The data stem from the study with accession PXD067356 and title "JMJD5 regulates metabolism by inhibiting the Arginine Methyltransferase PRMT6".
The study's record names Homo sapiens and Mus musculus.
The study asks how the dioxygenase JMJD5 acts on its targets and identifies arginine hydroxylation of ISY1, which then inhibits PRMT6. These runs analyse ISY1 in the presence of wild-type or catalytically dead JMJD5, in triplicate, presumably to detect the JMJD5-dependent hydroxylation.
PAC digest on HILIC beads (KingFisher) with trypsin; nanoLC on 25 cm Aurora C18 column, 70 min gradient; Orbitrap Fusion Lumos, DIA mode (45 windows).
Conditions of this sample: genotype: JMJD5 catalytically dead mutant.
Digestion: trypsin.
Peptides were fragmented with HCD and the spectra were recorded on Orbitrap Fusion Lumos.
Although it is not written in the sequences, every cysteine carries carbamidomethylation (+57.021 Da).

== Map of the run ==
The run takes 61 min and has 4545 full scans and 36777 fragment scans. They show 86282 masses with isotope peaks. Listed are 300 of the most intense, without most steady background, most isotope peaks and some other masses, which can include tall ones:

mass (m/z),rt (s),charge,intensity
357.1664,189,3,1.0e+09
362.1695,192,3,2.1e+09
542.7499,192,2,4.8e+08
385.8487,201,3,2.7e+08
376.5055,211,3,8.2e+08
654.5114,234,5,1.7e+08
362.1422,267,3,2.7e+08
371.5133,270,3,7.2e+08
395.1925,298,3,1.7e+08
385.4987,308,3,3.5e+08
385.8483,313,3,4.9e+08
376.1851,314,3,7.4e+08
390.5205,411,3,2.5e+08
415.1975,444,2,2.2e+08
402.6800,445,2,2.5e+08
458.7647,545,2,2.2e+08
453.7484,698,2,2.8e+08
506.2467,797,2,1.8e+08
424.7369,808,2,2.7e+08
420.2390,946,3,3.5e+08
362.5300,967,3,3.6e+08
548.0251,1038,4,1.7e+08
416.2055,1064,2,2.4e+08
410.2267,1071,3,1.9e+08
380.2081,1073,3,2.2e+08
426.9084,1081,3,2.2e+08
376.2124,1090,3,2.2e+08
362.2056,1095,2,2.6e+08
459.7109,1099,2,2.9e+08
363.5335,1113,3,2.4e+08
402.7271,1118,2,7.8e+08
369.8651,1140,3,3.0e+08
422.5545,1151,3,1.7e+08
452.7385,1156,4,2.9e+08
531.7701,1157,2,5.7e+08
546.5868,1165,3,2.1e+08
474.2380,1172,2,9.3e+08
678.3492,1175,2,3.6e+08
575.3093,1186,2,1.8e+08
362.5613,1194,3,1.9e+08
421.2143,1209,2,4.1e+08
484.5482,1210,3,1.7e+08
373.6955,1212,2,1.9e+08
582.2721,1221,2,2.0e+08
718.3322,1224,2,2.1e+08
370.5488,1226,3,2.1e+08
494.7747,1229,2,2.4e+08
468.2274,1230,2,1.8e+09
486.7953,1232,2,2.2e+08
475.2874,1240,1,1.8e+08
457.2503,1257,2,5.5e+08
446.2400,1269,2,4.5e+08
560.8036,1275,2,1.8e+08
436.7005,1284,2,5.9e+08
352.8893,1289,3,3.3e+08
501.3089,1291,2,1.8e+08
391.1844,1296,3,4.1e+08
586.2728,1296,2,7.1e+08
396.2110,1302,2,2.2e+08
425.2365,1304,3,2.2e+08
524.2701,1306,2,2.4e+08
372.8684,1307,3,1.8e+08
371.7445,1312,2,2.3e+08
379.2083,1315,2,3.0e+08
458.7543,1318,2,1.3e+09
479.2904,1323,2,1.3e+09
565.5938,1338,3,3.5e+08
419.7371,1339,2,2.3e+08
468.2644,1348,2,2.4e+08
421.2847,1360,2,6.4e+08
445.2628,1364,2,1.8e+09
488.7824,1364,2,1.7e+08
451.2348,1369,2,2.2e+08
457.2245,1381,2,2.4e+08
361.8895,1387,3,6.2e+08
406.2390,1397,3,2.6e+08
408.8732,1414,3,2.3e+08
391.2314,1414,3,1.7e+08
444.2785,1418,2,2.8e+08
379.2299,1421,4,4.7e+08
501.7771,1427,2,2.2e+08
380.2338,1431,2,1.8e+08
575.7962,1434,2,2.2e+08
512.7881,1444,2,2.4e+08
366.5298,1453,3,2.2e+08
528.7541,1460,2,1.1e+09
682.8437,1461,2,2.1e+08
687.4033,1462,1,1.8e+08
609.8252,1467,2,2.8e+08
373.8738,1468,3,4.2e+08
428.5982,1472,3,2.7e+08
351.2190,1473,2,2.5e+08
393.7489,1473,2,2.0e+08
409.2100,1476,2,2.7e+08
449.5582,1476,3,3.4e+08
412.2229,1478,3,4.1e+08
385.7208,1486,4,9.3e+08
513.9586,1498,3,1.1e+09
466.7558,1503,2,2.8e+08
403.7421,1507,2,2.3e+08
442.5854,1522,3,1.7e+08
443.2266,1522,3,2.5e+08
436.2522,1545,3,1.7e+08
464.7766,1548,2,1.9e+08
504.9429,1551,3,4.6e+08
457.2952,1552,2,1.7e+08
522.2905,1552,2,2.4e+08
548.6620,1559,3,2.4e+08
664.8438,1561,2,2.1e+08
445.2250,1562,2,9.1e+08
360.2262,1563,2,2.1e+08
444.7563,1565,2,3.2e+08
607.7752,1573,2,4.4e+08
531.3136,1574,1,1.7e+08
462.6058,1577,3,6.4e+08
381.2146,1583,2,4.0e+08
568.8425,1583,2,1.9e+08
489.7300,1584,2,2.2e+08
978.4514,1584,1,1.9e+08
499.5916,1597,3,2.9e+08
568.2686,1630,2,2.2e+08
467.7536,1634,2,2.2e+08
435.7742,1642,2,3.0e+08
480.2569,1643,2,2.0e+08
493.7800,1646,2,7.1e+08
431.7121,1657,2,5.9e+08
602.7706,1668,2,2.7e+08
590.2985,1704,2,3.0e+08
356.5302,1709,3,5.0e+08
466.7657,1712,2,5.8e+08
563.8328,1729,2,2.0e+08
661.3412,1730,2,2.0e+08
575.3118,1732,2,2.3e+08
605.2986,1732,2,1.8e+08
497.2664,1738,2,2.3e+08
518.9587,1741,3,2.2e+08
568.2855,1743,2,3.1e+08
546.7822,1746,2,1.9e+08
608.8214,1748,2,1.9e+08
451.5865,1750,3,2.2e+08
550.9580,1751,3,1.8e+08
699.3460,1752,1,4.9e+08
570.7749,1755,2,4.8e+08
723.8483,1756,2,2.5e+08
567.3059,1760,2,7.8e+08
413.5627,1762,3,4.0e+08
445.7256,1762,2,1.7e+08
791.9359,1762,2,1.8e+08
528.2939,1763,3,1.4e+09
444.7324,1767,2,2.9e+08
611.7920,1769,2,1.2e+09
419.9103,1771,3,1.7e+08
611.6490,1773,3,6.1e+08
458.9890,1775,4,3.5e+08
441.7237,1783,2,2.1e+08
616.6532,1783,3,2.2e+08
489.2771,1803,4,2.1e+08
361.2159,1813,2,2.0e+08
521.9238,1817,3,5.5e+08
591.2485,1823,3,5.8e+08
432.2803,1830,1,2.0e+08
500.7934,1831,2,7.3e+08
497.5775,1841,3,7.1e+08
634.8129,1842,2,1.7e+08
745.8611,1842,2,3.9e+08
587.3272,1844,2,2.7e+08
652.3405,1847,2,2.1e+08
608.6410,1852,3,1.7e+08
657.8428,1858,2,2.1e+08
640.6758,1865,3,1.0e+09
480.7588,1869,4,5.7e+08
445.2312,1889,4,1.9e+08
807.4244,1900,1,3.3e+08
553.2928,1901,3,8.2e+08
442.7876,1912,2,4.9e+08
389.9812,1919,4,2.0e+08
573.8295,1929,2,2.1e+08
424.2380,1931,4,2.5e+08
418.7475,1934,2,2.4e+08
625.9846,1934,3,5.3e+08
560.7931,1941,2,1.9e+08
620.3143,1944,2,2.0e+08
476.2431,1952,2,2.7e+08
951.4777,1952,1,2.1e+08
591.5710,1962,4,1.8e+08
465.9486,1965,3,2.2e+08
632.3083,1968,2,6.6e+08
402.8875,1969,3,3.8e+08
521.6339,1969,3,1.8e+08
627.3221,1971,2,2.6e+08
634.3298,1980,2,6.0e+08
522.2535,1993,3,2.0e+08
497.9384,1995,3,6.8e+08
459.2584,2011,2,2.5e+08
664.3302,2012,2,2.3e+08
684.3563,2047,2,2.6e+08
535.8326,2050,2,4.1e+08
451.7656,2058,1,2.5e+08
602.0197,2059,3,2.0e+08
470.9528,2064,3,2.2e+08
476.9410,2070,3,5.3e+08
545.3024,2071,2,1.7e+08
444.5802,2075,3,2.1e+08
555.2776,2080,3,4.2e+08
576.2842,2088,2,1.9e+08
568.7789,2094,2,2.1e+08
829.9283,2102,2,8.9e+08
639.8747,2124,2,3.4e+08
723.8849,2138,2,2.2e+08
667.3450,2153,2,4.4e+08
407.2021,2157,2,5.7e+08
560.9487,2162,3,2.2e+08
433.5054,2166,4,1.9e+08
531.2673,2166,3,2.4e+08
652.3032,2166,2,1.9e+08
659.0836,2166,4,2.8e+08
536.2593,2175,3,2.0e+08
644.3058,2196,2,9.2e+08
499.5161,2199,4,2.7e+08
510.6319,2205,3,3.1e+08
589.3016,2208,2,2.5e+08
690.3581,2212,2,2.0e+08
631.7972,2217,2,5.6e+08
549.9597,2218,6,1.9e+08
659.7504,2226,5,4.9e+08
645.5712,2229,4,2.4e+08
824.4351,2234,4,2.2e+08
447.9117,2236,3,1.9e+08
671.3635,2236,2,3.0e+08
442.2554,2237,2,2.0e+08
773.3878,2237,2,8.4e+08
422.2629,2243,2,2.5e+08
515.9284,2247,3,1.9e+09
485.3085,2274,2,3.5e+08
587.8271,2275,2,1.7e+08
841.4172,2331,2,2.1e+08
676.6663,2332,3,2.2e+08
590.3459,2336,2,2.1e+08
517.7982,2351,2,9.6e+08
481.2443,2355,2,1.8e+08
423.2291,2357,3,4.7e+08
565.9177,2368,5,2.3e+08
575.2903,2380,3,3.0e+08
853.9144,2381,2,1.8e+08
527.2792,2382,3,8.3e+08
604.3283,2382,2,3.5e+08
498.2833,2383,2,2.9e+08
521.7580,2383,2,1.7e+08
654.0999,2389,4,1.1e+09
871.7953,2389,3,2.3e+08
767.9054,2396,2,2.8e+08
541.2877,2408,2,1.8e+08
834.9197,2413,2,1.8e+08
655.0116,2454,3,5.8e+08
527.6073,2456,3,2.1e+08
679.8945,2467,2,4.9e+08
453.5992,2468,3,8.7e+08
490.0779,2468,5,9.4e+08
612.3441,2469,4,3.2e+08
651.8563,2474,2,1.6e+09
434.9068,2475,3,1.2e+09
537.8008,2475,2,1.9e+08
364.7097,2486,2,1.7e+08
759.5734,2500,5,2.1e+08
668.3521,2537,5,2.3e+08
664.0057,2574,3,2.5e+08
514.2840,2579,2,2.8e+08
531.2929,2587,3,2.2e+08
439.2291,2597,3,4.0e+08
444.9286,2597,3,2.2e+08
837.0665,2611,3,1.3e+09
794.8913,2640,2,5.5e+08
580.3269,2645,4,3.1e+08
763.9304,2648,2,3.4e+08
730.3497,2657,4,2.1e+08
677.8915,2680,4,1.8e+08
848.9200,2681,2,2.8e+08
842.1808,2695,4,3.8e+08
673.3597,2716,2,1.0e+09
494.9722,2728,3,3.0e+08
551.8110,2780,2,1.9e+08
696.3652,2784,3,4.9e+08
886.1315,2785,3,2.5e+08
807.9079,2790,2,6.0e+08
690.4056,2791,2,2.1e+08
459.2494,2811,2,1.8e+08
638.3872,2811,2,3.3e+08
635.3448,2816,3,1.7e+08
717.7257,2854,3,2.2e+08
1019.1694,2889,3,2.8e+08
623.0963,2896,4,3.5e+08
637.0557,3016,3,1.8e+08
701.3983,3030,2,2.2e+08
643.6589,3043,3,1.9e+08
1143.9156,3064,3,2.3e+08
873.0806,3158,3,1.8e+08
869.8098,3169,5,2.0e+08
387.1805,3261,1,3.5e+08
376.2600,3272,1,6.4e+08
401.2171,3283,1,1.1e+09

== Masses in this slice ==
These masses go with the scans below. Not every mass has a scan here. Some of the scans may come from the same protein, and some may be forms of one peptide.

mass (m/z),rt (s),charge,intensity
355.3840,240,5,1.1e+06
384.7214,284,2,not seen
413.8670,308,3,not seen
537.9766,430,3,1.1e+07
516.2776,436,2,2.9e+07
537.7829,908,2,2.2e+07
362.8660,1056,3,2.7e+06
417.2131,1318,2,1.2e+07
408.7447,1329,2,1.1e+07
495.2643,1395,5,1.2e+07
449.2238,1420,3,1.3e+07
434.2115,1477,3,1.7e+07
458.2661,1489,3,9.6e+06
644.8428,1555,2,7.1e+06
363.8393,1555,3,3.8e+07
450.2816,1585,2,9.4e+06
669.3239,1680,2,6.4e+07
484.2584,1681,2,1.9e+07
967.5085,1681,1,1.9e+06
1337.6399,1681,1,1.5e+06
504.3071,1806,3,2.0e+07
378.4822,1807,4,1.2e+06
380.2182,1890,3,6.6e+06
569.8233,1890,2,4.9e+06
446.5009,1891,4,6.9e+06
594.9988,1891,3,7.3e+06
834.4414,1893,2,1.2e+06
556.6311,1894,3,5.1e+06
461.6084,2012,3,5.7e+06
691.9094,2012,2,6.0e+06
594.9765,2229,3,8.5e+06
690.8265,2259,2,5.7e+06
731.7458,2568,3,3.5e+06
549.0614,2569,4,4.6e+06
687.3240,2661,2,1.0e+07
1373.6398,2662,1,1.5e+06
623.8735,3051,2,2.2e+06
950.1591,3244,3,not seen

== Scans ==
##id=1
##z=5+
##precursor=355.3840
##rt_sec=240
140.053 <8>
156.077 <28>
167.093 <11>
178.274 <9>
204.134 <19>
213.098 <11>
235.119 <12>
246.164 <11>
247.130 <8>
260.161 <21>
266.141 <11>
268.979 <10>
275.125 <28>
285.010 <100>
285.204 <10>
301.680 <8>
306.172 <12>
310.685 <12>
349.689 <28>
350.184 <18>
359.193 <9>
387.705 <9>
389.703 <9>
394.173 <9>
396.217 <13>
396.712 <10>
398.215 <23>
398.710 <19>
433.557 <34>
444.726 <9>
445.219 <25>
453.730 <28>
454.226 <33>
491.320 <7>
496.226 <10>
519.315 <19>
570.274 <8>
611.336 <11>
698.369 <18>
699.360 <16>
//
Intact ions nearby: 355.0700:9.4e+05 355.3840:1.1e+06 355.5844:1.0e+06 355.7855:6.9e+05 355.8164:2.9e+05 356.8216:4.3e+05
Putative peptide: RKPHTN(deam)GDAPSHRNGK - moderate
Identified fragments: 204.134 = y2+, 260.161 = b4++, 285.204 = b2+, 301.680 = b5-H2O++, 306.172 = y5++, 310.685 = b5++, 349.689 = y6++, 359.193 = b6-H2O++, 387.705 = b7-H2O++, 389.703 = y7-NH3++, 396.712 = b7++, 398.215 = y7++, 445.219 = b8-H2O++, 454.226 = b8++, 491.320 = a4+, 519.315 = b4+, 611.336 = y5+, 698.369 = y6+

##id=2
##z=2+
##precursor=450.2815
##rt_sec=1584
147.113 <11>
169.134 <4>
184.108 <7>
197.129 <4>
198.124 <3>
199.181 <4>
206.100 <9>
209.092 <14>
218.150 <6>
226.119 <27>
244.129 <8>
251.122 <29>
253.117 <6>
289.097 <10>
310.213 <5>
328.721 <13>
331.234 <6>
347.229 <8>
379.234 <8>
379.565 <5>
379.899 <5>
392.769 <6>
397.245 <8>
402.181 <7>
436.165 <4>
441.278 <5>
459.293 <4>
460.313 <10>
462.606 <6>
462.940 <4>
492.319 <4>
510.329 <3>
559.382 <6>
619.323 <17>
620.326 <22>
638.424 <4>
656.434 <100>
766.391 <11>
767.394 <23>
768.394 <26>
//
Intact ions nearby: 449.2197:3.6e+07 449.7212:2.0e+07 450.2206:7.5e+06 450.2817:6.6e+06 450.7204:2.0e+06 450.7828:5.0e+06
Putative peptide: DKPVLSLK - very high
Identified fragments: 147.113 = y1+, 169.134 = int(PV-CO), 197.129 = int(PV), 226.119 = b2-H2O+, 244.129 = b2+, 310.213 = int(PVL), 328.721 = y6++, 347.229 = y3+, 392.769 = y7++, 397.245 = int(PVLS), 441.278 = prec-H2O++, 460.313 = y4+, 510.329 = int(PVLSL), 559.382 = y5+, 638.424 = y6-H2O+, 656.434 = y6+
Likely also present: MFCQLAK (2+, m/z 449.22): 218.150 = y2+, 331.234 = y3+, 459.293 = y4+, 619.323 = y5+, 766.391 = y6+

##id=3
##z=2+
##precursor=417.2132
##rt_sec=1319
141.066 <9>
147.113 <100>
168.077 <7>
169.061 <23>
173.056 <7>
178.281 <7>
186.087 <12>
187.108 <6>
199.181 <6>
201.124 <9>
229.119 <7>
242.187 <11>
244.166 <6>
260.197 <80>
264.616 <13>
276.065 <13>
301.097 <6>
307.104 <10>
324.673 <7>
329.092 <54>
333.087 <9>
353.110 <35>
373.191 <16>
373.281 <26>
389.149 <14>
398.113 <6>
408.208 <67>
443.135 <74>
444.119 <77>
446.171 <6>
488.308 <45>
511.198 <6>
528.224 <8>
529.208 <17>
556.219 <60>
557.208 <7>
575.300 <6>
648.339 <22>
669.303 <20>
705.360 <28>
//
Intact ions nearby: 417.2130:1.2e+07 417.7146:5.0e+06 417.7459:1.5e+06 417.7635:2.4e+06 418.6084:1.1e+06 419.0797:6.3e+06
Putative peptide: QGCDILK - very high
Identified fragments: 147.113 = y1+, 168.077 = b2-H2O+, 169.061 = b2-NH3+, 186.087 = b2+, 201.124 = int(DI-CO), 229.119 = int(DI), 242.187 = y2-H2O+, 260.197 = y2+, 276.065 = int(CD), 324.673 = y5++, 329.092 = b3-NH3+, 333.087 = int(GCD), 373.281 = y3+, 389.149 = int(CDI), 408.208 = prec-H2O++, 443.135 = b4-H2O+, 444.119 = b4-NH3+, 446.171 = int(GCDI), 488.308 = y4+, 556.219 = b5-H2O+, 557.208 = b5-NH3+, 648.339 = y5+, 669.303 = b6-H2O+, 705.360 = y6+

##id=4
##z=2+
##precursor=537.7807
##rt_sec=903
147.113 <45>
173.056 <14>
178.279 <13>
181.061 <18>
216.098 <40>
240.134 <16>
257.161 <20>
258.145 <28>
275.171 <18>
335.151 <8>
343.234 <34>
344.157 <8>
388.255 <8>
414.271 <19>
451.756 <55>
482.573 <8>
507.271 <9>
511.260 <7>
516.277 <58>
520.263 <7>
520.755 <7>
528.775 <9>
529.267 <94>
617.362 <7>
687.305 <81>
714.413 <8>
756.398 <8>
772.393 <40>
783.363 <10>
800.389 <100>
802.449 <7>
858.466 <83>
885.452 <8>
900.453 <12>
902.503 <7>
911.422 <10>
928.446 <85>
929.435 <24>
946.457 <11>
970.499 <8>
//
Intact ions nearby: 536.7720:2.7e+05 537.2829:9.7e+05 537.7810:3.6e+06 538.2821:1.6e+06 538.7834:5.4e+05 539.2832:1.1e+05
Putative peptide: (carb)-EERTQLQK - high
Identified fragments: 147.113 = y1+, 173.056 = b1+, 257.161 = y2-H2O+, 258.145 = y2-NH3+, 275.171 = y2+, 335.151 = b5-H2O++, 344.157 = b5++, 388.255 = y3+, 451.756 = y7++, 528.775 = prec-H2O++, 529.267 = prec-NH3++, 617.362 = y5+, 687.305 = b5+, 772.393 = a6+, 783.363 = b6-NH3+, 800.389 = b6+, 900.453 = a7+, 902.503 = y7+, 911.422 = b7-NH3+, 928.446 = b7+

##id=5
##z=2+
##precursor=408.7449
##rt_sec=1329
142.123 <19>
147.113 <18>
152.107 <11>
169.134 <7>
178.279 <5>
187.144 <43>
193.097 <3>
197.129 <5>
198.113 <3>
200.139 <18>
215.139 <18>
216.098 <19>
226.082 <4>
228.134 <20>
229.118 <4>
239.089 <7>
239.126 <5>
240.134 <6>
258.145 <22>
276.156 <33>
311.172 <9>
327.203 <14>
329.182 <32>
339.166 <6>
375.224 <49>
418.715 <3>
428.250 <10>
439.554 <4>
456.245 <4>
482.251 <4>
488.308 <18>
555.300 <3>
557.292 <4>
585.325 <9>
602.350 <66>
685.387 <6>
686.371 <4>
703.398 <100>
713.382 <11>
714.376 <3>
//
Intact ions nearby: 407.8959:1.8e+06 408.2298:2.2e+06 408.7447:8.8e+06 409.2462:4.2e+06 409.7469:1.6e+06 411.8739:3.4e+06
Putative peptide: LTNIVEK - high
Identified fragments: 147.113 = y1+, 187.144 = a2+, 197.129 = b2-H2O+, 200.139 = int(NI-CO), 215.139 = b2+, 216.098 = int(TN), 228.134 = int(NI), 229.118 = int(VE), 258.145 = y2-H2O+, 276.156 = y2+, 311.172 = b3-H2O+, 327.203 = int(NIV), 329.182 = b3+, 375.224 = y3+, 428.250 = int(TNIV), 456.245 = int(NIVE), 488.308 = y4+, 585.325 = y5-NH3+, 602.350 = y5+, 685.387 = y6-H2O+, 686.371 = y6-NH3+, 703.398 = y6+

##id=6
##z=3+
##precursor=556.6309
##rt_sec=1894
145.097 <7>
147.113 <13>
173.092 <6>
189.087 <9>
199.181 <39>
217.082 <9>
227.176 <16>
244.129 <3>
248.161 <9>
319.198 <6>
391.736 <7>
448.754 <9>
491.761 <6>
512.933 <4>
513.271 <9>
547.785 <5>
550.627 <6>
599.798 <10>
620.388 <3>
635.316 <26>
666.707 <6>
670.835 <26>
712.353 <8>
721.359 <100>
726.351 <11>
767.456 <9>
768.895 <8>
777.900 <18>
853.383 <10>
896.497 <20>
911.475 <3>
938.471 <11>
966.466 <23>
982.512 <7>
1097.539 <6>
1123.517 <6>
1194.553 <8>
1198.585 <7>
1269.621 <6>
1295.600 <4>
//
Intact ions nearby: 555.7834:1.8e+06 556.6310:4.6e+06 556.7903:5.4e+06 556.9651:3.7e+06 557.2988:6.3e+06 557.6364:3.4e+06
Putative peptide: ILTAATDACRLYATK - very high
Identified fragments: 145.097 = int(TA-CO), 147.113 = y1+, 173.092 = int(TA), 189.087 = int(TD-CO), 199.181 = a2+, 217.082 = int(TD), 227.176 = b2+, 244.129 = int(TAA), 248.161 = y2+, 319.198 = y3+, 491.761 = y8++, 550.627 = prec-H2O+++, 599.798 = y10++, 635.316 = y11++, 670.835 = y12++, 712.353 = y13-H2O++, 721.359 = y13++, 768.895 = y14-H2O++, 777.900 = y14++, 911.475 = y7+, 982.512 = y8+, 1097.539 = y9+, 1198.585 = y10+, 1269.621 = y11+

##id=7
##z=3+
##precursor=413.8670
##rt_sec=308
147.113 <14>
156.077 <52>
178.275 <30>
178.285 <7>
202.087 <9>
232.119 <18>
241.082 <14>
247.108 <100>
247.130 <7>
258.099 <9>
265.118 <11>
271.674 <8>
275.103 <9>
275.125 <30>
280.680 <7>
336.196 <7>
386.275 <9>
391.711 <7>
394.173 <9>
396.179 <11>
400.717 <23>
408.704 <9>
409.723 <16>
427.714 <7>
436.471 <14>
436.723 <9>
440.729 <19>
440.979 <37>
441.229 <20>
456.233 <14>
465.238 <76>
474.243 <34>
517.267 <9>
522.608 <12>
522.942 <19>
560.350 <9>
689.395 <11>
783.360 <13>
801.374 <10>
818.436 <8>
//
Putative peptide: EYEEEERKK - very high
Identified fragments: 147.113 = y1+, 265.118 = a2+, 271.674 = y4-H2O++, 275.103 = b2-H2O+, 280.680 = y4++, 336.196 = y5-H2O++, 400.717 = y6-H2O++, 409.723 = y6++, 465.238 = y7-H2O++, 474.243 = y7++, 560.350 = y4+, 689.395 = y5+, 818.436 = y6+

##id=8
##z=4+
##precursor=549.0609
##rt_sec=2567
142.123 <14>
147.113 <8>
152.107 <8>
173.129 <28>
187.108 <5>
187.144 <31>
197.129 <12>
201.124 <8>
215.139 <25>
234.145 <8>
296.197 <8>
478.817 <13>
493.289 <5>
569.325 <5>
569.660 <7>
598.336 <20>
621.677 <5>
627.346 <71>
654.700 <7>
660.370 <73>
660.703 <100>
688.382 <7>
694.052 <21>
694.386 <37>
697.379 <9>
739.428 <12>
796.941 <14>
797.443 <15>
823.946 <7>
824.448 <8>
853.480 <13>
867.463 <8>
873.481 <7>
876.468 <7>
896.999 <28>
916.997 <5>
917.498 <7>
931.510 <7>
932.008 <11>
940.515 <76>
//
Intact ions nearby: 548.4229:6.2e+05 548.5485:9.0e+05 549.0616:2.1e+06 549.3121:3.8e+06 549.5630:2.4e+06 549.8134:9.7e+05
Putative peptide: LTVSSLDYSRDGLARVILSK - very high
Identified fragments: 147.113 = y1+, 173.129 = int(TV-CO), 187.108 = int(VS), 187.144 = a2+, 197.129 = b2-H2O+, 201.124 = int(TV), 215.139 = b2+, 234.145 = y2+, 296.197 = b3-H2O+, 478.817 = y9++, 493.289 = y13+++, 569.325 = y15+++, 569.660 = y15+++ iso1, 598.336 = y16+++, 627.346 = y17+++, 660.370 = y18+++, 660.703 = y18+++ iso1, 694.052 = y19+++, 694.386 = y19+++ iso1, 739.428 = y13++, 796.941 = y14++, 797.443 = y14++ iso1, 853.480 = y15++, 867.463 = b16++, 896.999 = y16++, 931.510 = y17-H2O++, 932.008 = y17-NH3++, 940.515 = y17++

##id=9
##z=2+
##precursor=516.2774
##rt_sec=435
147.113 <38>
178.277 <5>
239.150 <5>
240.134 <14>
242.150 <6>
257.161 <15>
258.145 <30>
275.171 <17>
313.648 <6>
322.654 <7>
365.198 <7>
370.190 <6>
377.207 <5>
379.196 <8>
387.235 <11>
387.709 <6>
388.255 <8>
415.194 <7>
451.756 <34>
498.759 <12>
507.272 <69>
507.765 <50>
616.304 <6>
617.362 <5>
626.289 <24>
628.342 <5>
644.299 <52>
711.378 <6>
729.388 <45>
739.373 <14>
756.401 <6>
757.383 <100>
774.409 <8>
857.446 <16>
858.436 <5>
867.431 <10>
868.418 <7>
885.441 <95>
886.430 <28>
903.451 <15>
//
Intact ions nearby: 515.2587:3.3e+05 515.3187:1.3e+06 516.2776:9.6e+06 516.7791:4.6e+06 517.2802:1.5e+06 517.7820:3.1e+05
Against scan 4, this peptide measures about 43.01 Da lighter. The peaks in common include scan 4's y1+, y2+, y3+, y5+ and y7++. Shifted by that mass, divided by the ion's charge: scan 4's b5+ to 644.299, b5++ to 322.654, b6+ to 757.383, b7+ to 885.441.
Putative peptide: EERTQLQK - very high
Identified fragments: 147.113 = y1+, 242.150 = int(QL), 257.161 = y2-H2O+, 258.145 = y2-NH3+, 275.171 = y2+, 313.648 = b5-H2O++, 322.654 = b5++, 370.190 = b6-H2O++, 379.196 = b6++, 387.235 = y6++, 388.255 = y3+, 415.194 = b3+, 451.756 = y7++, 507.272 = prec-H2O++, 507.765 = prec-NH3++, 616.304 = a5+, 617.362 = y5+, 626.289 = b5-H2O+, 644.299 = b5+, 729.388 = a6+, 739.373 = b6-H2O+, 757.383 = b6+, 857.446 = a7+, 867.431 = b7-H2O+, 868.418 = b7-NH3+, 885.441 = b7+

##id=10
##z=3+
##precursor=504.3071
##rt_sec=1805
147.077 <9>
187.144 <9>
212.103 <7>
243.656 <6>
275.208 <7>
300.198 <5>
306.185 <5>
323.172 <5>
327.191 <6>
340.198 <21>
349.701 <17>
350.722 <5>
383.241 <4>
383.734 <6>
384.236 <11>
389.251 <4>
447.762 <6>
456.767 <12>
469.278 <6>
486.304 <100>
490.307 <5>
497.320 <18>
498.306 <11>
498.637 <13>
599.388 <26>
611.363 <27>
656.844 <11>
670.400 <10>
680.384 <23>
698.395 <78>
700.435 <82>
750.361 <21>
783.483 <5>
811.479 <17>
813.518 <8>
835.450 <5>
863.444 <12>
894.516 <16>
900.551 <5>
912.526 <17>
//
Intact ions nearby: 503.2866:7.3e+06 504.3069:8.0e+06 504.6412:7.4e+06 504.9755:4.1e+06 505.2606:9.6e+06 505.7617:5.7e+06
Putative peptide: NRILNSLTLPNKK - very high
Identified fragments: 212.103 = int(PN), 243.656 = y4++, 275.208 = y2+, 300.198 = y5++, 306.185 = b5++, 340.198 = int(PNK), 349.701 = b6++, 350.722 = y6++, 384.236 = b3+, 389.251 = y3+, 447.762 = b8-H2O++, 456.767 = b8++, 469.278 = y4-NH3+, 486.304 = y4+, 497.320 = b4+, 498.306 = prec-H2O+++, 498.637 = prec-NH3+++, 599.388 = y5+, 611.363 = b5+, 670.400 = a6+, 680.384 = b6-H2O+, 698.395 = b6+, 700.435 = y6+, 783.483 = a7+, 811.479 = b7+, 813.518 = y7+, 894.516 = b8-H2O+, 900.551 = y8+, 912.526 = b8+

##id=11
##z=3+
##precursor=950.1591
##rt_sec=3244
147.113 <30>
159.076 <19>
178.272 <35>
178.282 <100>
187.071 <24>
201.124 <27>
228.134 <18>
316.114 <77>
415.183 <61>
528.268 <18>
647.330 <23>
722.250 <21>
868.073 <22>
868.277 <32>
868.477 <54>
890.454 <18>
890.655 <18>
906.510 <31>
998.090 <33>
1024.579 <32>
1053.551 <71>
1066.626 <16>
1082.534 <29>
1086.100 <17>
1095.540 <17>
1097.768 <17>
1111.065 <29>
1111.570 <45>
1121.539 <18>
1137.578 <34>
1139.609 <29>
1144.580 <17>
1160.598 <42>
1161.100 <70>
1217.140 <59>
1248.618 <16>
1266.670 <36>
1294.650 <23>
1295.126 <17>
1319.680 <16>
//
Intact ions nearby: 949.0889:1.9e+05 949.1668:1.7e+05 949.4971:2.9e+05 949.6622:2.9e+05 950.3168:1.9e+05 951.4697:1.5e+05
Putative peptide: DAEVIVDWRPLDDALDSSSILYARK at M+1 - high
Identified fragments: 147.113 = y1+, 159.076 = a2+, 187.071 = b2+, 201.124 = int(SI), 316.114 = b3+, 415.183 = b4+, 528.268 = b5+, 1024.579 = y9+, 1053.551 = y18++, 1111.065 = y19++, 1111.570 = y19++ iso1, 1139.609 = y10+, 1160.598 = y20++, 1161.100 = y20++ iso1, 1217.140 = y21++, 1266.670 = y22++

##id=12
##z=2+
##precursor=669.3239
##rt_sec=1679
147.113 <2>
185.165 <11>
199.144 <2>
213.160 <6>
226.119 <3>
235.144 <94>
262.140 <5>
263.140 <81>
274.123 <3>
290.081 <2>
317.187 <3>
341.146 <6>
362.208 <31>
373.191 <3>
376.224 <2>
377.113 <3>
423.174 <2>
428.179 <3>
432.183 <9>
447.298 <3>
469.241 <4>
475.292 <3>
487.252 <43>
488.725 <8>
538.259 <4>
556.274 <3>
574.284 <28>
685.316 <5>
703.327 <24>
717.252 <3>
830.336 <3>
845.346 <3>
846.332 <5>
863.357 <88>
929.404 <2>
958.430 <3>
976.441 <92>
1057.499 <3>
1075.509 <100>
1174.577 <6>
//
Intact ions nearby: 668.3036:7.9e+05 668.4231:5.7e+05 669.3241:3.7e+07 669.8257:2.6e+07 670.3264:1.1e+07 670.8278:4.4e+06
Putative peptide: YVVLCESPQDK - very high
Identified fragments: 147.113 = y1+, 185.165 = int(VL-CO), 199.144 = int(VV), 213.160 = int(VL), 226.119 = int(PQ), 235.144 = a2+, 262.140 = y2+, 263.140 = b2+, 274.123 = int(LC), 290.081 = int(CE), 341.146 = int(PQD), 362.208 = b3+, 373.191 = int(VLC), 377.113 = int(CES), 423.174 = y7-H2O++, 428.179 = int(SPQD), 432.183 = y7++, 447.298 = a4+, 469.241 = y4-H2O+, 475.292 = b4+, 487.252 = y4+, 488.725 = y8++, 538.259 = y9++, 556.274 = y5-H2O+, 574.284 = y5+, 685.316 = y6-H2O+, 703.327 = y6+, 845.346 = y7-H2O+, 846.332 = y7-NH3+, 863.357 = y7+, 958.430 = y8-H2O+, 976.441 = y8+, 1057.499 = y9-H2O+, 1075.509 = y9+, 1174.577 = y10+

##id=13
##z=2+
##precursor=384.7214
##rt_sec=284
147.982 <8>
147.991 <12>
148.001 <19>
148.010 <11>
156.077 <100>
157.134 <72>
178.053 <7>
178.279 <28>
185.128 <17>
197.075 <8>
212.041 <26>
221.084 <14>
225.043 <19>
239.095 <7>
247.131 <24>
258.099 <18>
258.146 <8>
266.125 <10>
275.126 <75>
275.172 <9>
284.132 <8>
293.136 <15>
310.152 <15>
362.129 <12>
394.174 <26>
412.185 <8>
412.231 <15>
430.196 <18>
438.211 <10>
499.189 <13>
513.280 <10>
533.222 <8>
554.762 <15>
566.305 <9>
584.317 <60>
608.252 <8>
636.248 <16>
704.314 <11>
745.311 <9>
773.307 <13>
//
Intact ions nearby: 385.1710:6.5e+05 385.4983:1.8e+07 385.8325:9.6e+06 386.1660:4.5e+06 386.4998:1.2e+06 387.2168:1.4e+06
Putative peptide: AIATHQK - very high
Identified fragments: 157.134 = a2+, 185.128 = b2+, 258.146 = y2-NH3+, 275.172 = y2+, 310.152 = int(ATH), 412.231 = y3+, 438.211 = int(ATHQ), 513.280 = y4+, 566.305 = y5-H2O+, 584.317 = y5+

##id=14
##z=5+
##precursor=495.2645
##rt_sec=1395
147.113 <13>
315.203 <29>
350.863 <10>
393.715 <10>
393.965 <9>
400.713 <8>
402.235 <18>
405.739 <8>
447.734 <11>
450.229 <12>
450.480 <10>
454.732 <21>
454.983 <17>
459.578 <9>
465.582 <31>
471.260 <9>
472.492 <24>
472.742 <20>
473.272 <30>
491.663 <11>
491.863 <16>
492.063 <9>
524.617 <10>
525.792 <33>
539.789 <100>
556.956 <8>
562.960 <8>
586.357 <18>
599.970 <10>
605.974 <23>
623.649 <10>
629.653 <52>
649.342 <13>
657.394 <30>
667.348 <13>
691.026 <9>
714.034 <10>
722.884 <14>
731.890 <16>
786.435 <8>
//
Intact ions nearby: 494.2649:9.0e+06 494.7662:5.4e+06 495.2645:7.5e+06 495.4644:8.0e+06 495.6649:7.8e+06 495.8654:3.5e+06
Putative peptide: RLQQQRMHPSLSHSEALASPAK - very high
Identified fragments: 147.113 = y1+, 315.203 = y3+, 402.235 = y4+, 405.739 = b6++, 465.582 = y14+++, 471.260 = b7++, 473.272 = y5+, 491.663 = prec-H2O^5, 491.863 = prec-NH3^5, 492.063 = prec-NH3^5 iso1, 539.789 = b8++, 562.960 = b14+++, 586.357 = y6+, 605.974 = b15+++, 629.653 = b16+++, 649.342 = y13++, 657.394 = y7+, 667.348 = b17+++, 691.026 = b18+++, 722.884 = b12-H2O++, 731.890 = b12++, 786.435 = y8+

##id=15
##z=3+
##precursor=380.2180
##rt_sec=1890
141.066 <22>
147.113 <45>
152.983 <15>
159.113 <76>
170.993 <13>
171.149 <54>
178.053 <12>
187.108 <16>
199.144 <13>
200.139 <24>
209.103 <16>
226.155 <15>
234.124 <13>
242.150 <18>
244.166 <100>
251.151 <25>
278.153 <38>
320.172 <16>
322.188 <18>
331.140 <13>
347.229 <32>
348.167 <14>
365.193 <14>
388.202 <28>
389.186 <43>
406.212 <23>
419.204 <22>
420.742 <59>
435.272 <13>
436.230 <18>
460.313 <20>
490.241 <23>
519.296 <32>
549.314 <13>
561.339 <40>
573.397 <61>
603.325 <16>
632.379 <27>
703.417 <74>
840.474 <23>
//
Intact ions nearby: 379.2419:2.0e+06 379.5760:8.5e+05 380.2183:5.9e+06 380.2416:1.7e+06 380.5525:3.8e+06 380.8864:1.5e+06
Putative peptide: ANLHALIQMK - very high
Identified fragments: 147.113 = y1+, 278.153 = y2+, 322.188 = int(LHA), 365.193 = int(NLH), 388.202 = y3-H2O+, 389.186 = y3-NH3+, 406.212 = y3+, 419.204 = b4-NH3+, 420.742 = y7++, 435.272 = int(LHAL), 436.230 = b4+, 490.241 = b5-NH3+, 519.296 = y4+, 603.325 = b6-NH3+, 632.379 = y5+, 703.417 = y6+, 840.474 = y7+

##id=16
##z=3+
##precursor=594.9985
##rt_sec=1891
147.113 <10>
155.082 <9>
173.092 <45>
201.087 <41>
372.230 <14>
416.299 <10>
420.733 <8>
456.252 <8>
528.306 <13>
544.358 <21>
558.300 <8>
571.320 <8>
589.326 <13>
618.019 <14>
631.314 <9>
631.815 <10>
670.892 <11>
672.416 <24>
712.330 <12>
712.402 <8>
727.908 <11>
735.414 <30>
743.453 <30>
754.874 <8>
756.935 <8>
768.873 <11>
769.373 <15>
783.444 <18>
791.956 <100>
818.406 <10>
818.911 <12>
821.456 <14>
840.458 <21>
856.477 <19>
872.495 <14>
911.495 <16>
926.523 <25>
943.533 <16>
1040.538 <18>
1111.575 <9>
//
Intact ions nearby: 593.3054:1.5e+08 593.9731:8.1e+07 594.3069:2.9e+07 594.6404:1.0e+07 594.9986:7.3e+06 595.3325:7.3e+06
Putative peptide: AELERLQAEAQQLRK - very high
Identified fragments: 147.113 = y1+, 173.092 = a2+, 201.087 = b2+, 372.230 = y6++, 416.299 = y3+, 420.733 = b7++, 456.252 = b8++, 528.306 = y13+++, 544.358 = y4+, 571.320 = y14+++, 589.326 = prec-NH3+++, 670.892 = y11++, 672.416 = y5+, 712.402 = b6+, 735.414 = y12++, 743.453 = y6+, 783.444 = y13-NH3++, 791.956 = y13++, 840.458 = b7+, 856.477 = y14++, 872.495 = y7+, 911.495 = b8+, 943.533 = y8+, 1040.538 = b9+, 1111.575 = b10+

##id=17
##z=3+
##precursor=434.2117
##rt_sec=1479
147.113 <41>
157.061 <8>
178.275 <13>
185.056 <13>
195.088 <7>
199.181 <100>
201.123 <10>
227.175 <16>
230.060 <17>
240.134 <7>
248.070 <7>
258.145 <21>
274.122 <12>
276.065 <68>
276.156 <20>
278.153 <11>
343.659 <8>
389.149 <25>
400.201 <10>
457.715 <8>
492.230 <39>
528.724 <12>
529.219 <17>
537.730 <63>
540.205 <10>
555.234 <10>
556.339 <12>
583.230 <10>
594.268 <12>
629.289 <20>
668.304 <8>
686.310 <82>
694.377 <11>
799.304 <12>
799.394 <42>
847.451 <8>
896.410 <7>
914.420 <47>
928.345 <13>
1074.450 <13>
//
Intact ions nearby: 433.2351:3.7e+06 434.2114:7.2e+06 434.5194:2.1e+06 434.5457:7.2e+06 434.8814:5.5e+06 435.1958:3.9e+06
Putative peptide: LLCDIGHSEEK - very high
Identified fragments: 147.113 = y1+, 195.088 = int(GH), 199.181 = a2+, 227.175 = b2+, 248.070 = int(CD-CO), 258.145 = y2-H2O+, 274.122 = int(LC), 276.065 = int(CD), 276.156 = y2+, 343.659 = y6++, 389.149 = int(LCD), 400.201 = y7++, 457.715 = y8++, 492.230 = y4+, 528.724 = y9-H2O++, 529.219 = y9-NH3++, 537.730 = y9++, 594.268 = y10++, 629.289 = y5+, 668.304 = y6-H2O+, 686.310 = y6+, 799.394 = y7+, 896.410 = y8-H2O+, 914.420 = y8+, 1074.450 = y9+

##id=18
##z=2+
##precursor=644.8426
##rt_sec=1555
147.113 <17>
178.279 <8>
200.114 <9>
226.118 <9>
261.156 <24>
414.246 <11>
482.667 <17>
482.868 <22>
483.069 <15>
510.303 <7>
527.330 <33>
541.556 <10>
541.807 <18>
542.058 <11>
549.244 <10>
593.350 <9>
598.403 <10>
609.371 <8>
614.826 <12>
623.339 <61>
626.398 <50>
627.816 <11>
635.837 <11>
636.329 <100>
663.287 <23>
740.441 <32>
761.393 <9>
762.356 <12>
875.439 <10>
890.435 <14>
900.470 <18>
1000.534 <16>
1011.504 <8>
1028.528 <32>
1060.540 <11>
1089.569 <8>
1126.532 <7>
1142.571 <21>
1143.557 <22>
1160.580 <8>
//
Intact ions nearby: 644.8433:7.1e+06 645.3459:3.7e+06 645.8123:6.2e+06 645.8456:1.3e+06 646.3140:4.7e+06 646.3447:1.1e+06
Putative peptide: (carb)-RTLLVNCQNK - high
Identified fragments: 147.113 = y1+, 200.114 = b1+, 261.156 = y2+, 414.246 = b3+, 510.303 = b4-NH3+, 527.330 = b4+, 549.244 = y4+, 598.403 = a5+, 609.371 = b5-NH3+, 626.398 = b5+, 635.837 = prec-H2O++, 636.329 = prec-NH3++, 663.287 = y5+, 740.441 = b6+, 762.356 = y6+, 875.439 = y7+, 900.470 = b7+, 1000.534 = a8+, 1011.504 = b8-NH3+, 1028.528 = b8+, 1089.569 = y9+, 1142.571 = b9+

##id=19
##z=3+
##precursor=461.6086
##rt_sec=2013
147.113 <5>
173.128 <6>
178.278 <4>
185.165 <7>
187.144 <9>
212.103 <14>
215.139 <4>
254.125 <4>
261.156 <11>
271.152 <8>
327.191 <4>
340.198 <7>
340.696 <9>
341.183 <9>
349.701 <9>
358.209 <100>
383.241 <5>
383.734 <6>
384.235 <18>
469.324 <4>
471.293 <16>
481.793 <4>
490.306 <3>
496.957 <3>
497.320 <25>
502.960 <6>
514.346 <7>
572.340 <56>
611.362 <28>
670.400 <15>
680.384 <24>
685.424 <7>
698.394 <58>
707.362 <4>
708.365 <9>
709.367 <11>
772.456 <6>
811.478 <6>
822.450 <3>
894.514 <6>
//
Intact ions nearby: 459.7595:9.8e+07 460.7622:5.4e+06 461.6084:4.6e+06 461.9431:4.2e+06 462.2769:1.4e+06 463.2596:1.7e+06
Relative to scan 10, the neutral mass is about 128.10 Da lighter. Recurring here: that scan's b3+, b4+, b5+, b6+, b6++ and b7+. Moved by the same mass: scan 10's y2+ to 147.113 (y1+ here), y3+ to 261.156 (y2+ here), y4+ to 358.209 (y3+ here), y5+ to 471.293 (y4+ here), y6+ to 572.340 (y5+ here).
Putative peptide: NRILNSLTLPNK - very high
Identified fragments: 147.113 = y1+, 187.144 = int(LT-CO), 212.103 = int(PN), 215.139 = int(LT), 254.125 = b2-NH3+, 261.156 = y2+, 271.152 = b2+, 340.198 = y3-H2O+, 340.696 = b6-H2O++, 341.183 = y3-NH3+, 349.701 = b6++, 358.209 = y3+, 384.235 = b3+, 469.324 = a4+, 471.293 = y4+, 497.320 = b4+, 572.340 = y5+, 611.362 = b5+, 670.400 = a6+, 680.384 = b6-H2O+, 685.424 = y6+, 698.394 = b6+, 772.456 = y7+, 811.478 = b7+, 894.514 = b8-H2O+

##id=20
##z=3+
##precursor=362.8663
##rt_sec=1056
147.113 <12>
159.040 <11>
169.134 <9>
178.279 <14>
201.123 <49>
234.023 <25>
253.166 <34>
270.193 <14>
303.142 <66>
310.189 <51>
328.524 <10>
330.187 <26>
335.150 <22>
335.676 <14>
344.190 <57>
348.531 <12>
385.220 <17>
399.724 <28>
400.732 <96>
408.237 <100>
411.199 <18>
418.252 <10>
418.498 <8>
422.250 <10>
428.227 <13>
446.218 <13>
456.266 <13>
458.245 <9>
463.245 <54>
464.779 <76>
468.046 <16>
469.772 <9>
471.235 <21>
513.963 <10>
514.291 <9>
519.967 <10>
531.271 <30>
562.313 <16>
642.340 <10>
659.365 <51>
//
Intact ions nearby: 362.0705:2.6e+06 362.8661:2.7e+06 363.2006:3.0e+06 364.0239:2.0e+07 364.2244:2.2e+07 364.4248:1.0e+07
Putative peptide: (carb)-DIRPVCRK - high
Identified fragments: 147.113 = y1+, 159.040 = b1+, 270.193 = int(IR), 310.189 = y7+++, 330.187 = y5++, 399.724 = y6-NH3++, 408.237 = y6++, 411.199 = b3-NH3+, 428.227 = b3+, 446.218 = y3-NH3+, 456.266 = y7-NH3++, 463.245 = y3+, 464.779 = y7++, 562.313 = y4+, 642.340 = y5-NH3+, 659.365 = y5+

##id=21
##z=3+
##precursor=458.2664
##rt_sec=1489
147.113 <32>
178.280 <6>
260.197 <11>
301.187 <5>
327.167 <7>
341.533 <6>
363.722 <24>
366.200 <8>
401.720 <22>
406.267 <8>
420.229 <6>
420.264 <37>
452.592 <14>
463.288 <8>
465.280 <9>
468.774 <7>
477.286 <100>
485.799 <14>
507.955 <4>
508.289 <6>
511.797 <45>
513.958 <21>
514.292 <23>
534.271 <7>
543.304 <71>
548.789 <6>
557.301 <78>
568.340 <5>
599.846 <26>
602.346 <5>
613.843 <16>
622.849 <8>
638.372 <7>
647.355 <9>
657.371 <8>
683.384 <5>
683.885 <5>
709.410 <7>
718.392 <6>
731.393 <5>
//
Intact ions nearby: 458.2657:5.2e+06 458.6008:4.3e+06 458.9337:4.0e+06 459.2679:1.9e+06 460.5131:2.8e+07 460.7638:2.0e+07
Putative peptide: RLRASAALNCLK - very high
Identified fragments: 147.113 = y1+, 260.197 = y2+, 363.722 = b7++, 420.229 = y3+, 420.264 = b8++, 452.592 = prec-NH3+++, 468.774 = b9-NH3++, 477.286 = b9++, 534.271 = y4+, 543.304 = y10-H2O++, 548.789 = b10-NH3++, 557.301 = b10++, 599.846 = y11-H2O++, 613.843 = b11++, 638.372 = b6-NH3+, 647.355 = y5+, 709.410 = b7-NH3+, 718.392 = y6+

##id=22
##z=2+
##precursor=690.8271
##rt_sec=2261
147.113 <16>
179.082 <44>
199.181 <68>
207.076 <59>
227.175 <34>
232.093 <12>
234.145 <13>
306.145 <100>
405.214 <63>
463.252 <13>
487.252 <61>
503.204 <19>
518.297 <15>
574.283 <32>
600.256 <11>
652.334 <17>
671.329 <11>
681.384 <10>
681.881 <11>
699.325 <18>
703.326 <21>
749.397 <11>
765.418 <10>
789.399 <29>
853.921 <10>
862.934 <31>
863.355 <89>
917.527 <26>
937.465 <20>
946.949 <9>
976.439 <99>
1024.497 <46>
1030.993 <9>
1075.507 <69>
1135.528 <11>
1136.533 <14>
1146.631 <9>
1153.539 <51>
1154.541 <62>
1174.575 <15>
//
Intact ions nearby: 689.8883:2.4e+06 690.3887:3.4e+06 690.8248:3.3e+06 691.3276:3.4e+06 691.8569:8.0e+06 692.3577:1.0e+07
Against scan 12, the neutral mass is about 43.01 Da heavier. Recurring here: that scan's y1+, y4+, y5+, y6+, y7+, y8+, y9+ and y10+. Moved by the same mass: scan 12's b2+ to 306.145, b3+ to 405.214, b4+ to 518.297.
Putative peptide: (carb)-YVVLCESPQDK - high
Identified fragments: 147.113 = y1+, 179.082 = a1+, 207.076 = b1+, 306.145 = b2+, 405.214 = b3+, 487.252 = y4+, 518.297 = b4+, 574.283 = y5+, 703.326 = y6+, 863.355 = y7+, 976.439 = y8+, 1075.507 = y9+, 1174.575 = y10+

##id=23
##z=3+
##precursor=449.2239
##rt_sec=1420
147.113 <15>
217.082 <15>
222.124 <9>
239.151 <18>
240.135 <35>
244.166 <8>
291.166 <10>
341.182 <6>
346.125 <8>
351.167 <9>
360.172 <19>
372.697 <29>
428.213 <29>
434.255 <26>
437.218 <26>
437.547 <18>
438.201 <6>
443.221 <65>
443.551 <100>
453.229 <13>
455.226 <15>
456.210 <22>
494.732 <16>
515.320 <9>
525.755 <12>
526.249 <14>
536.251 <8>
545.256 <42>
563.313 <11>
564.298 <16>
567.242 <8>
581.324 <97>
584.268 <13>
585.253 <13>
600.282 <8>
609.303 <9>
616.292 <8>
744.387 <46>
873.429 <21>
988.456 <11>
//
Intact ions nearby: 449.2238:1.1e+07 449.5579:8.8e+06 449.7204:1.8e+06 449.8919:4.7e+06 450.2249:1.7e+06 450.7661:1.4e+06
Putative peptide: QKTDEYFRMK - very high
Identified fragments: 147.113 = y1+, 217.082 = int(TD), 239.151 = b2-H2O+, 240.135 = b2-NH3+, 291.166 = y4++, 341.182 = b3-NH3+, 346.125 = int(TDE), 372.697 = y5++, 428.213 = y6-H2O++, 434.255 = y3+, 437.218 = y6++, 443.221 = prec-H2O+++, 443.551 = prec-NH3+++, 455.226 = b4-H2O+, 456.210 = b4-NH3+, 494.732 = y7++, 525.755 = b8-H2O++, 526.249 = b8-NH3++, 536.251 = y8-H2O++, 545.256 = y8++, 563.313 = y4-H2O+, 564.298 = y4-NH3+, 581.324 = y4+, 584.268 = b5-H2O+, 585.253 = b5-NH3+, 600.282 = b9++, 609.303 = y9++, 744.387 = y5+, 873.429 = y6+, 988.456 = y7+

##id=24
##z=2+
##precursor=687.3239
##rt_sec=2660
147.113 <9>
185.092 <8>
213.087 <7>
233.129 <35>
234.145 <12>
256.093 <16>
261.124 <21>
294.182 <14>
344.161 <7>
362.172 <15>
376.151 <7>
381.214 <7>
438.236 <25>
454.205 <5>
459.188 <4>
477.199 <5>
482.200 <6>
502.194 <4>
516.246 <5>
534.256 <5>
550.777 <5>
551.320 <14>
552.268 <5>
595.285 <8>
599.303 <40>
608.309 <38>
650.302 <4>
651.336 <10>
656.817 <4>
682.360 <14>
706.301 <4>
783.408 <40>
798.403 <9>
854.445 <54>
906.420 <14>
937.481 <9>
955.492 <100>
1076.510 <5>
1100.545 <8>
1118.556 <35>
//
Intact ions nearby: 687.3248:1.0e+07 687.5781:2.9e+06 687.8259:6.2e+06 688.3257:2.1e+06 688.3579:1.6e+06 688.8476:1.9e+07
Putative peptide: (carb)-DPYTATMIGFSK - high
Identified fragments: 147.113 = y1+, 233.129 = int(PY-CO), 234.145 = y2+, 256.093 = b2+, 261.124 = int(PY), 344.161 = int(PYT-H2O), 362.172 = int(PYT), 381.214 = y3+, 438.236 = y4+, 502.194 = b4-H2O+, 534.256 = int(PYTAT), 550.777 = y10-H2O++, 551.320 = y5+, 599.303 = y11-H2O++, 608.309 = y11++, 682.360 = y6+, 783.408 = y7+, 854.445 = y8+, 937.481 = y9-H2O+, 955.492 = y9+, 1100.545 = y10-H2O+, 1118.556 = y10+

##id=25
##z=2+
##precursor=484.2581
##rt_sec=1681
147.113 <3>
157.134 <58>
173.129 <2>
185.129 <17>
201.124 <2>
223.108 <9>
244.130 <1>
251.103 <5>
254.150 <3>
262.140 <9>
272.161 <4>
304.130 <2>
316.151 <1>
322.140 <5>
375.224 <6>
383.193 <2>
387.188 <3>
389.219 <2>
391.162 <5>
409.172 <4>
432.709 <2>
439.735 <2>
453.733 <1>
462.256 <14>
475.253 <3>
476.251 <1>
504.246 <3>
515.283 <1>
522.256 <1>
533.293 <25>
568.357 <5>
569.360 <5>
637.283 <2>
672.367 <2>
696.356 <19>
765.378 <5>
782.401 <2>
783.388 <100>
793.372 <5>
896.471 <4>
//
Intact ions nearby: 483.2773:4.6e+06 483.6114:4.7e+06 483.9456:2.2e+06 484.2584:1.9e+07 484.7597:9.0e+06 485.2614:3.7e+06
Putative peptide: ALSYASLDK - very high
Identified fragments: 147.113 = y1+, 157.134 = a2+, 173.129 = int(LS-CO), 185.129 = b2+, 201.124 = int(LS), 223.108 = int(SY-CO), 244.130 = y2-H2O+, 251.103 = int(SY), 254.150 = b3-H2O+, 262.140 = y2+, 272.161 = b3+, 304.130 = int(SYA-H2O), 316.151 = int(SLD), 322.140 = int(SYA), 375.224 = y3+, 383.193 = y7-H2O++, 387.188 = int(ASLD), 409.172 = int(SYAS), 439.735 = y8-H2O++, 462.256 = y4+, 475.253 = prec-H2O++, 515.283 = y5-H2O+, 533.293 = y5+, 696.356 = y6+, 765.378 = y7-H2O+, 783.388 = y7+, 896.471 = y8+

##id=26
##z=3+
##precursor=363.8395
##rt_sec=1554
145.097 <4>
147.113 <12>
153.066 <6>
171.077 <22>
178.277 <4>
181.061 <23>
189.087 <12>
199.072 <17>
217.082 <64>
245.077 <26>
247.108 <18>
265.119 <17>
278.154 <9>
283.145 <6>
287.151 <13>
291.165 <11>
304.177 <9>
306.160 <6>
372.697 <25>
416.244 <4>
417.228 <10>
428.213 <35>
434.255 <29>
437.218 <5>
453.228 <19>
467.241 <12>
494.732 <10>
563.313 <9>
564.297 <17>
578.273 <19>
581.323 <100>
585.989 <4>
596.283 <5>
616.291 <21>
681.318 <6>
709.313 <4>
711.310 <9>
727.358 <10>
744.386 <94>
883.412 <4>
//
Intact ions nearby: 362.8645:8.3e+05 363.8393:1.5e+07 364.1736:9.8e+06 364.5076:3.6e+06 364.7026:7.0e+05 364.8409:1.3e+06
Compared with scan 23, this peptide measures about 256.15 Da lighter. Shared peaks include that scan's y1+, y3+, y4+, y4++, y5+, y5++, y6++ and y7++.
Putative peptide: TDEYFRMK - very high
Identified fragments: 147.113 = y1+, 189.087 = a2+, 199.072 = b2-H2O+, 217.082 = b2+, 245.077 = int(DE), 278.154 = y2+, 291.165 = y4++, 304.177 = int(FR), 372.697 = y5++, 416.244 = y3-H2O+, 417.228 = y3-NH3+, 428.213 = y6-H2O++, 434.255 = y3+, 437.218 = y6++, 467.241 = int(YFR), 494.732 = y7++, 563.313 = y4-H2O+, 564.297 = y4-NH3+, 581.323 = y4+, 596.283 = int(EYFR), 727.358 = y5-NH3+, 744.386 = y5+

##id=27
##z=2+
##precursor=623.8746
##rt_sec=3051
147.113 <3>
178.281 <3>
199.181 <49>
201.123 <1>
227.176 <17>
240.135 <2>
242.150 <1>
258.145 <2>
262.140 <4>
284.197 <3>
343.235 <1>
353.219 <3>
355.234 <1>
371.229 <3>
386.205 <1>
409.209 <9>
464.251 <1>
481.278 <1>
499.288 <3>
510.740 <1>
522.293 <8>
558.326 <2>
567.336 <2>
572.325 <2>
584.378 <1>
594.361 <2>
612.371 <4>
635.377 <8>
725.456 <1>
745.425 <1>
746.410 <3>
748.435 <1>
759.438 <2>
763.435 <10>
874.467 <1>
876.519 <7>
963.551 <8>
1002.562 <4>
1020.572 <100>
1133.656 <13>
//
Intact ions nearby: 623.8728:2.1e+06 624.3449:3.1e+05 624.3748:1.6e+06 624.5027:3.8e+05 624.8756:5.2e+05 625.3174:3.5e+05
Putative peptide: LLGSLQLLFDK - very high
Identified fragments: 147.113 = y1+, 199.181 = a2+, 201.123 = int(SL), 227.176 = b2+, 240.135 = int(LGS-H2O), 242.150 = int(LQ), 258.145 = int(LGS), 262.140 = y2+, 284.197 = b3+, 343.235 = a4+, 353.219 = b4-H2O+, 355.234 = int(LQL), 371.229 = b4+, 386.205 = int(GSLQ), 409.209 = y3+, 522.293 = y4+, 558.326 = y10-H2O++, 567.336 = y10++, 584.378 = a6+, 594.361 = b6-H2O+, 612.371 = b6+, 635.377 = y5+, 725.456 = b7+, 745.425 = y6-H2O+, 746.410 = y6-NH3+, 763.435 = y6+, 876.519 = y7+, 963.551 = y8+, 1002.562 = y9-H2O+, 1020.572 = y9+, 1133.656 = y10+

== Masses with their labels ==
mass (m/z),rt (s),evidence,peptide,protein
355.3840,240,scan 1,RKPHTN(deam)GDAPSHRNGK (uncertain),"TBC1D15, if the peptide is right"
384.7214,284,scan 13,AIATHQK,RICTOR
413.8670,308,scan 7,EYEEEERKK,CDC37
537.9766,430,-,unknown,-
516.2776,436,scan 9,EERTQLQK,TBC1D15
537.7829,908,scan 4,(carb)-EERTQLQK,TBC1D15
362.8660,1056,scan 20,(carb)-DIRPVCRK,DDX39A
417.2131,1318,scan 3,QGCDILK,RICTOR
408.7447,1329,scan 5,LTNIVEK,TRIM8 (or a close relative)
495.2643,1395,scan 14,RLQQQRMHPSLSHSEALASPAK,RICTOR
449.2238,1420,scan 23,QKTDEYFRMK,TBC1D15
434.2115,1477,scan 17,LLCDIGHSEEK,RICTOR
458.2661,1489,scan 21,RLRASAALNCLK,RICTOR
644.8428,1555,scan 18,(carb)-RTLLVNCQNK,TBC1D15
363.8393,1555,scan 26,TDEYFRMK,TBC1D15 (or a close relative)
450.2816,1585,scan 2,DKPVLSLK,FBXL4
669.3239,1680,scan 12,YVVLCESPQDK,TBC1D15
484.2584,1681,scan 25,ALSYASLDK,RICTOR
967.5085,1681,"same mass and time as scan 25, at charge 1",ALSYASLDK,RICTOR
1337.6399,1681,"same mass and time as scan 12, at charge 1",YVVLCESPQDK,TBC1D15
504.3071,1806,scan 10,NRILNSLTLPNKK,RICTOR
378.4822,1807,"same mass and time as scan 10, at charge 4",NRILNSLTLPNKK,RICTOR
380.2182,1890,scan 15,ANLHALIQMK,RICTOR
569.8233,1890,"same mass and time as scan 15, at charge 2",ANLHALIQMK,RICTOR
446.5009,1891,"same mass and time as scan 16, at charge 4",AELERLQAEAQQLRK,CDC37
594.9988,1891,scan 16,AELERLQAEAQQLRK,CDC37
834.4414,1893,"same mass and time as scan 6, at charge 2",ILTAATDACRLYATK,RICTOR
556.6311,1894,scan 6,ILTAATDACRLYATK,RICTOR
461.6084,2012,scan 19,NRILNSLTLPNK,RICTOR
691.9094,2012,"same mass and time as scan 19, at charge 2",NRILNSLTLPNK,RICTOR
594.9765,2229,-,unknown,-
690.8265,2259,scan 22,(carb)-YVVLCESPQDK,TBC1D15
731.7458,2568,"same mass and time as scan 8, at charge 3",LTVSSLDYSRDGLARVILSK,RICTOR
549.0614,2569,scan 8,LTVSSLDYSRDGLARVILSK,RICTOR
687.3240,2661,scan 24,(carb)-DPYTATMIGFSK,TBC1D15
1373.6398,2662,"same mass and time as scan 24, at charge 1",(carb)-DPYTATMIGFSK,TBC1D15
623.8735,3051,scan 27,LLGSLQLLFDK,TRIM8
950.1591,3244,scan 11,DAEVIVDWRPLDDALDSSSILYARK at M+1,TBC1D15

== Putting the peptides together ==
- Scans 3, 6, 8, 10, 13, 14, 15, 17, 19, 21 and 25: 11 peptides of Rapamycin-insensitive companion of mTOR (RICTOR, Q6R327). These scans cover residues 66-76, 466-477, 501-507, 700-734, 782-791, 980-986, 1096-1108, 1335-1356 and 1383-1391 of its 1708 residues.
- Scans 4, 9, 11, 12, 18, 22, 23, 24 and 26: 7 peptides of TBC1 domain family member 15 (TBC1D15, Q8TC07). These scans cover residues 44-68, 180-200, 241-252 and 370-387 of its 691 residues. 1 of the peptides could also come from a close relative. Scan 1 may belong here too.
- Scans 5 and 27: 2 peptides of E3 ubiquitin-protein ligase TRIM8 (TRIM8, Q9BZR9). These scans cover residues 71-77 and 282-292 of its 551 residues. 1 of the peptides could also come from a close relative.
- Scans 7 and 16: 2 peptides of Hsp90 co-chaperone Cdc37 (CDC37, Q16543). These scans cover residues 79-93 and 277-285 of its 378 residues.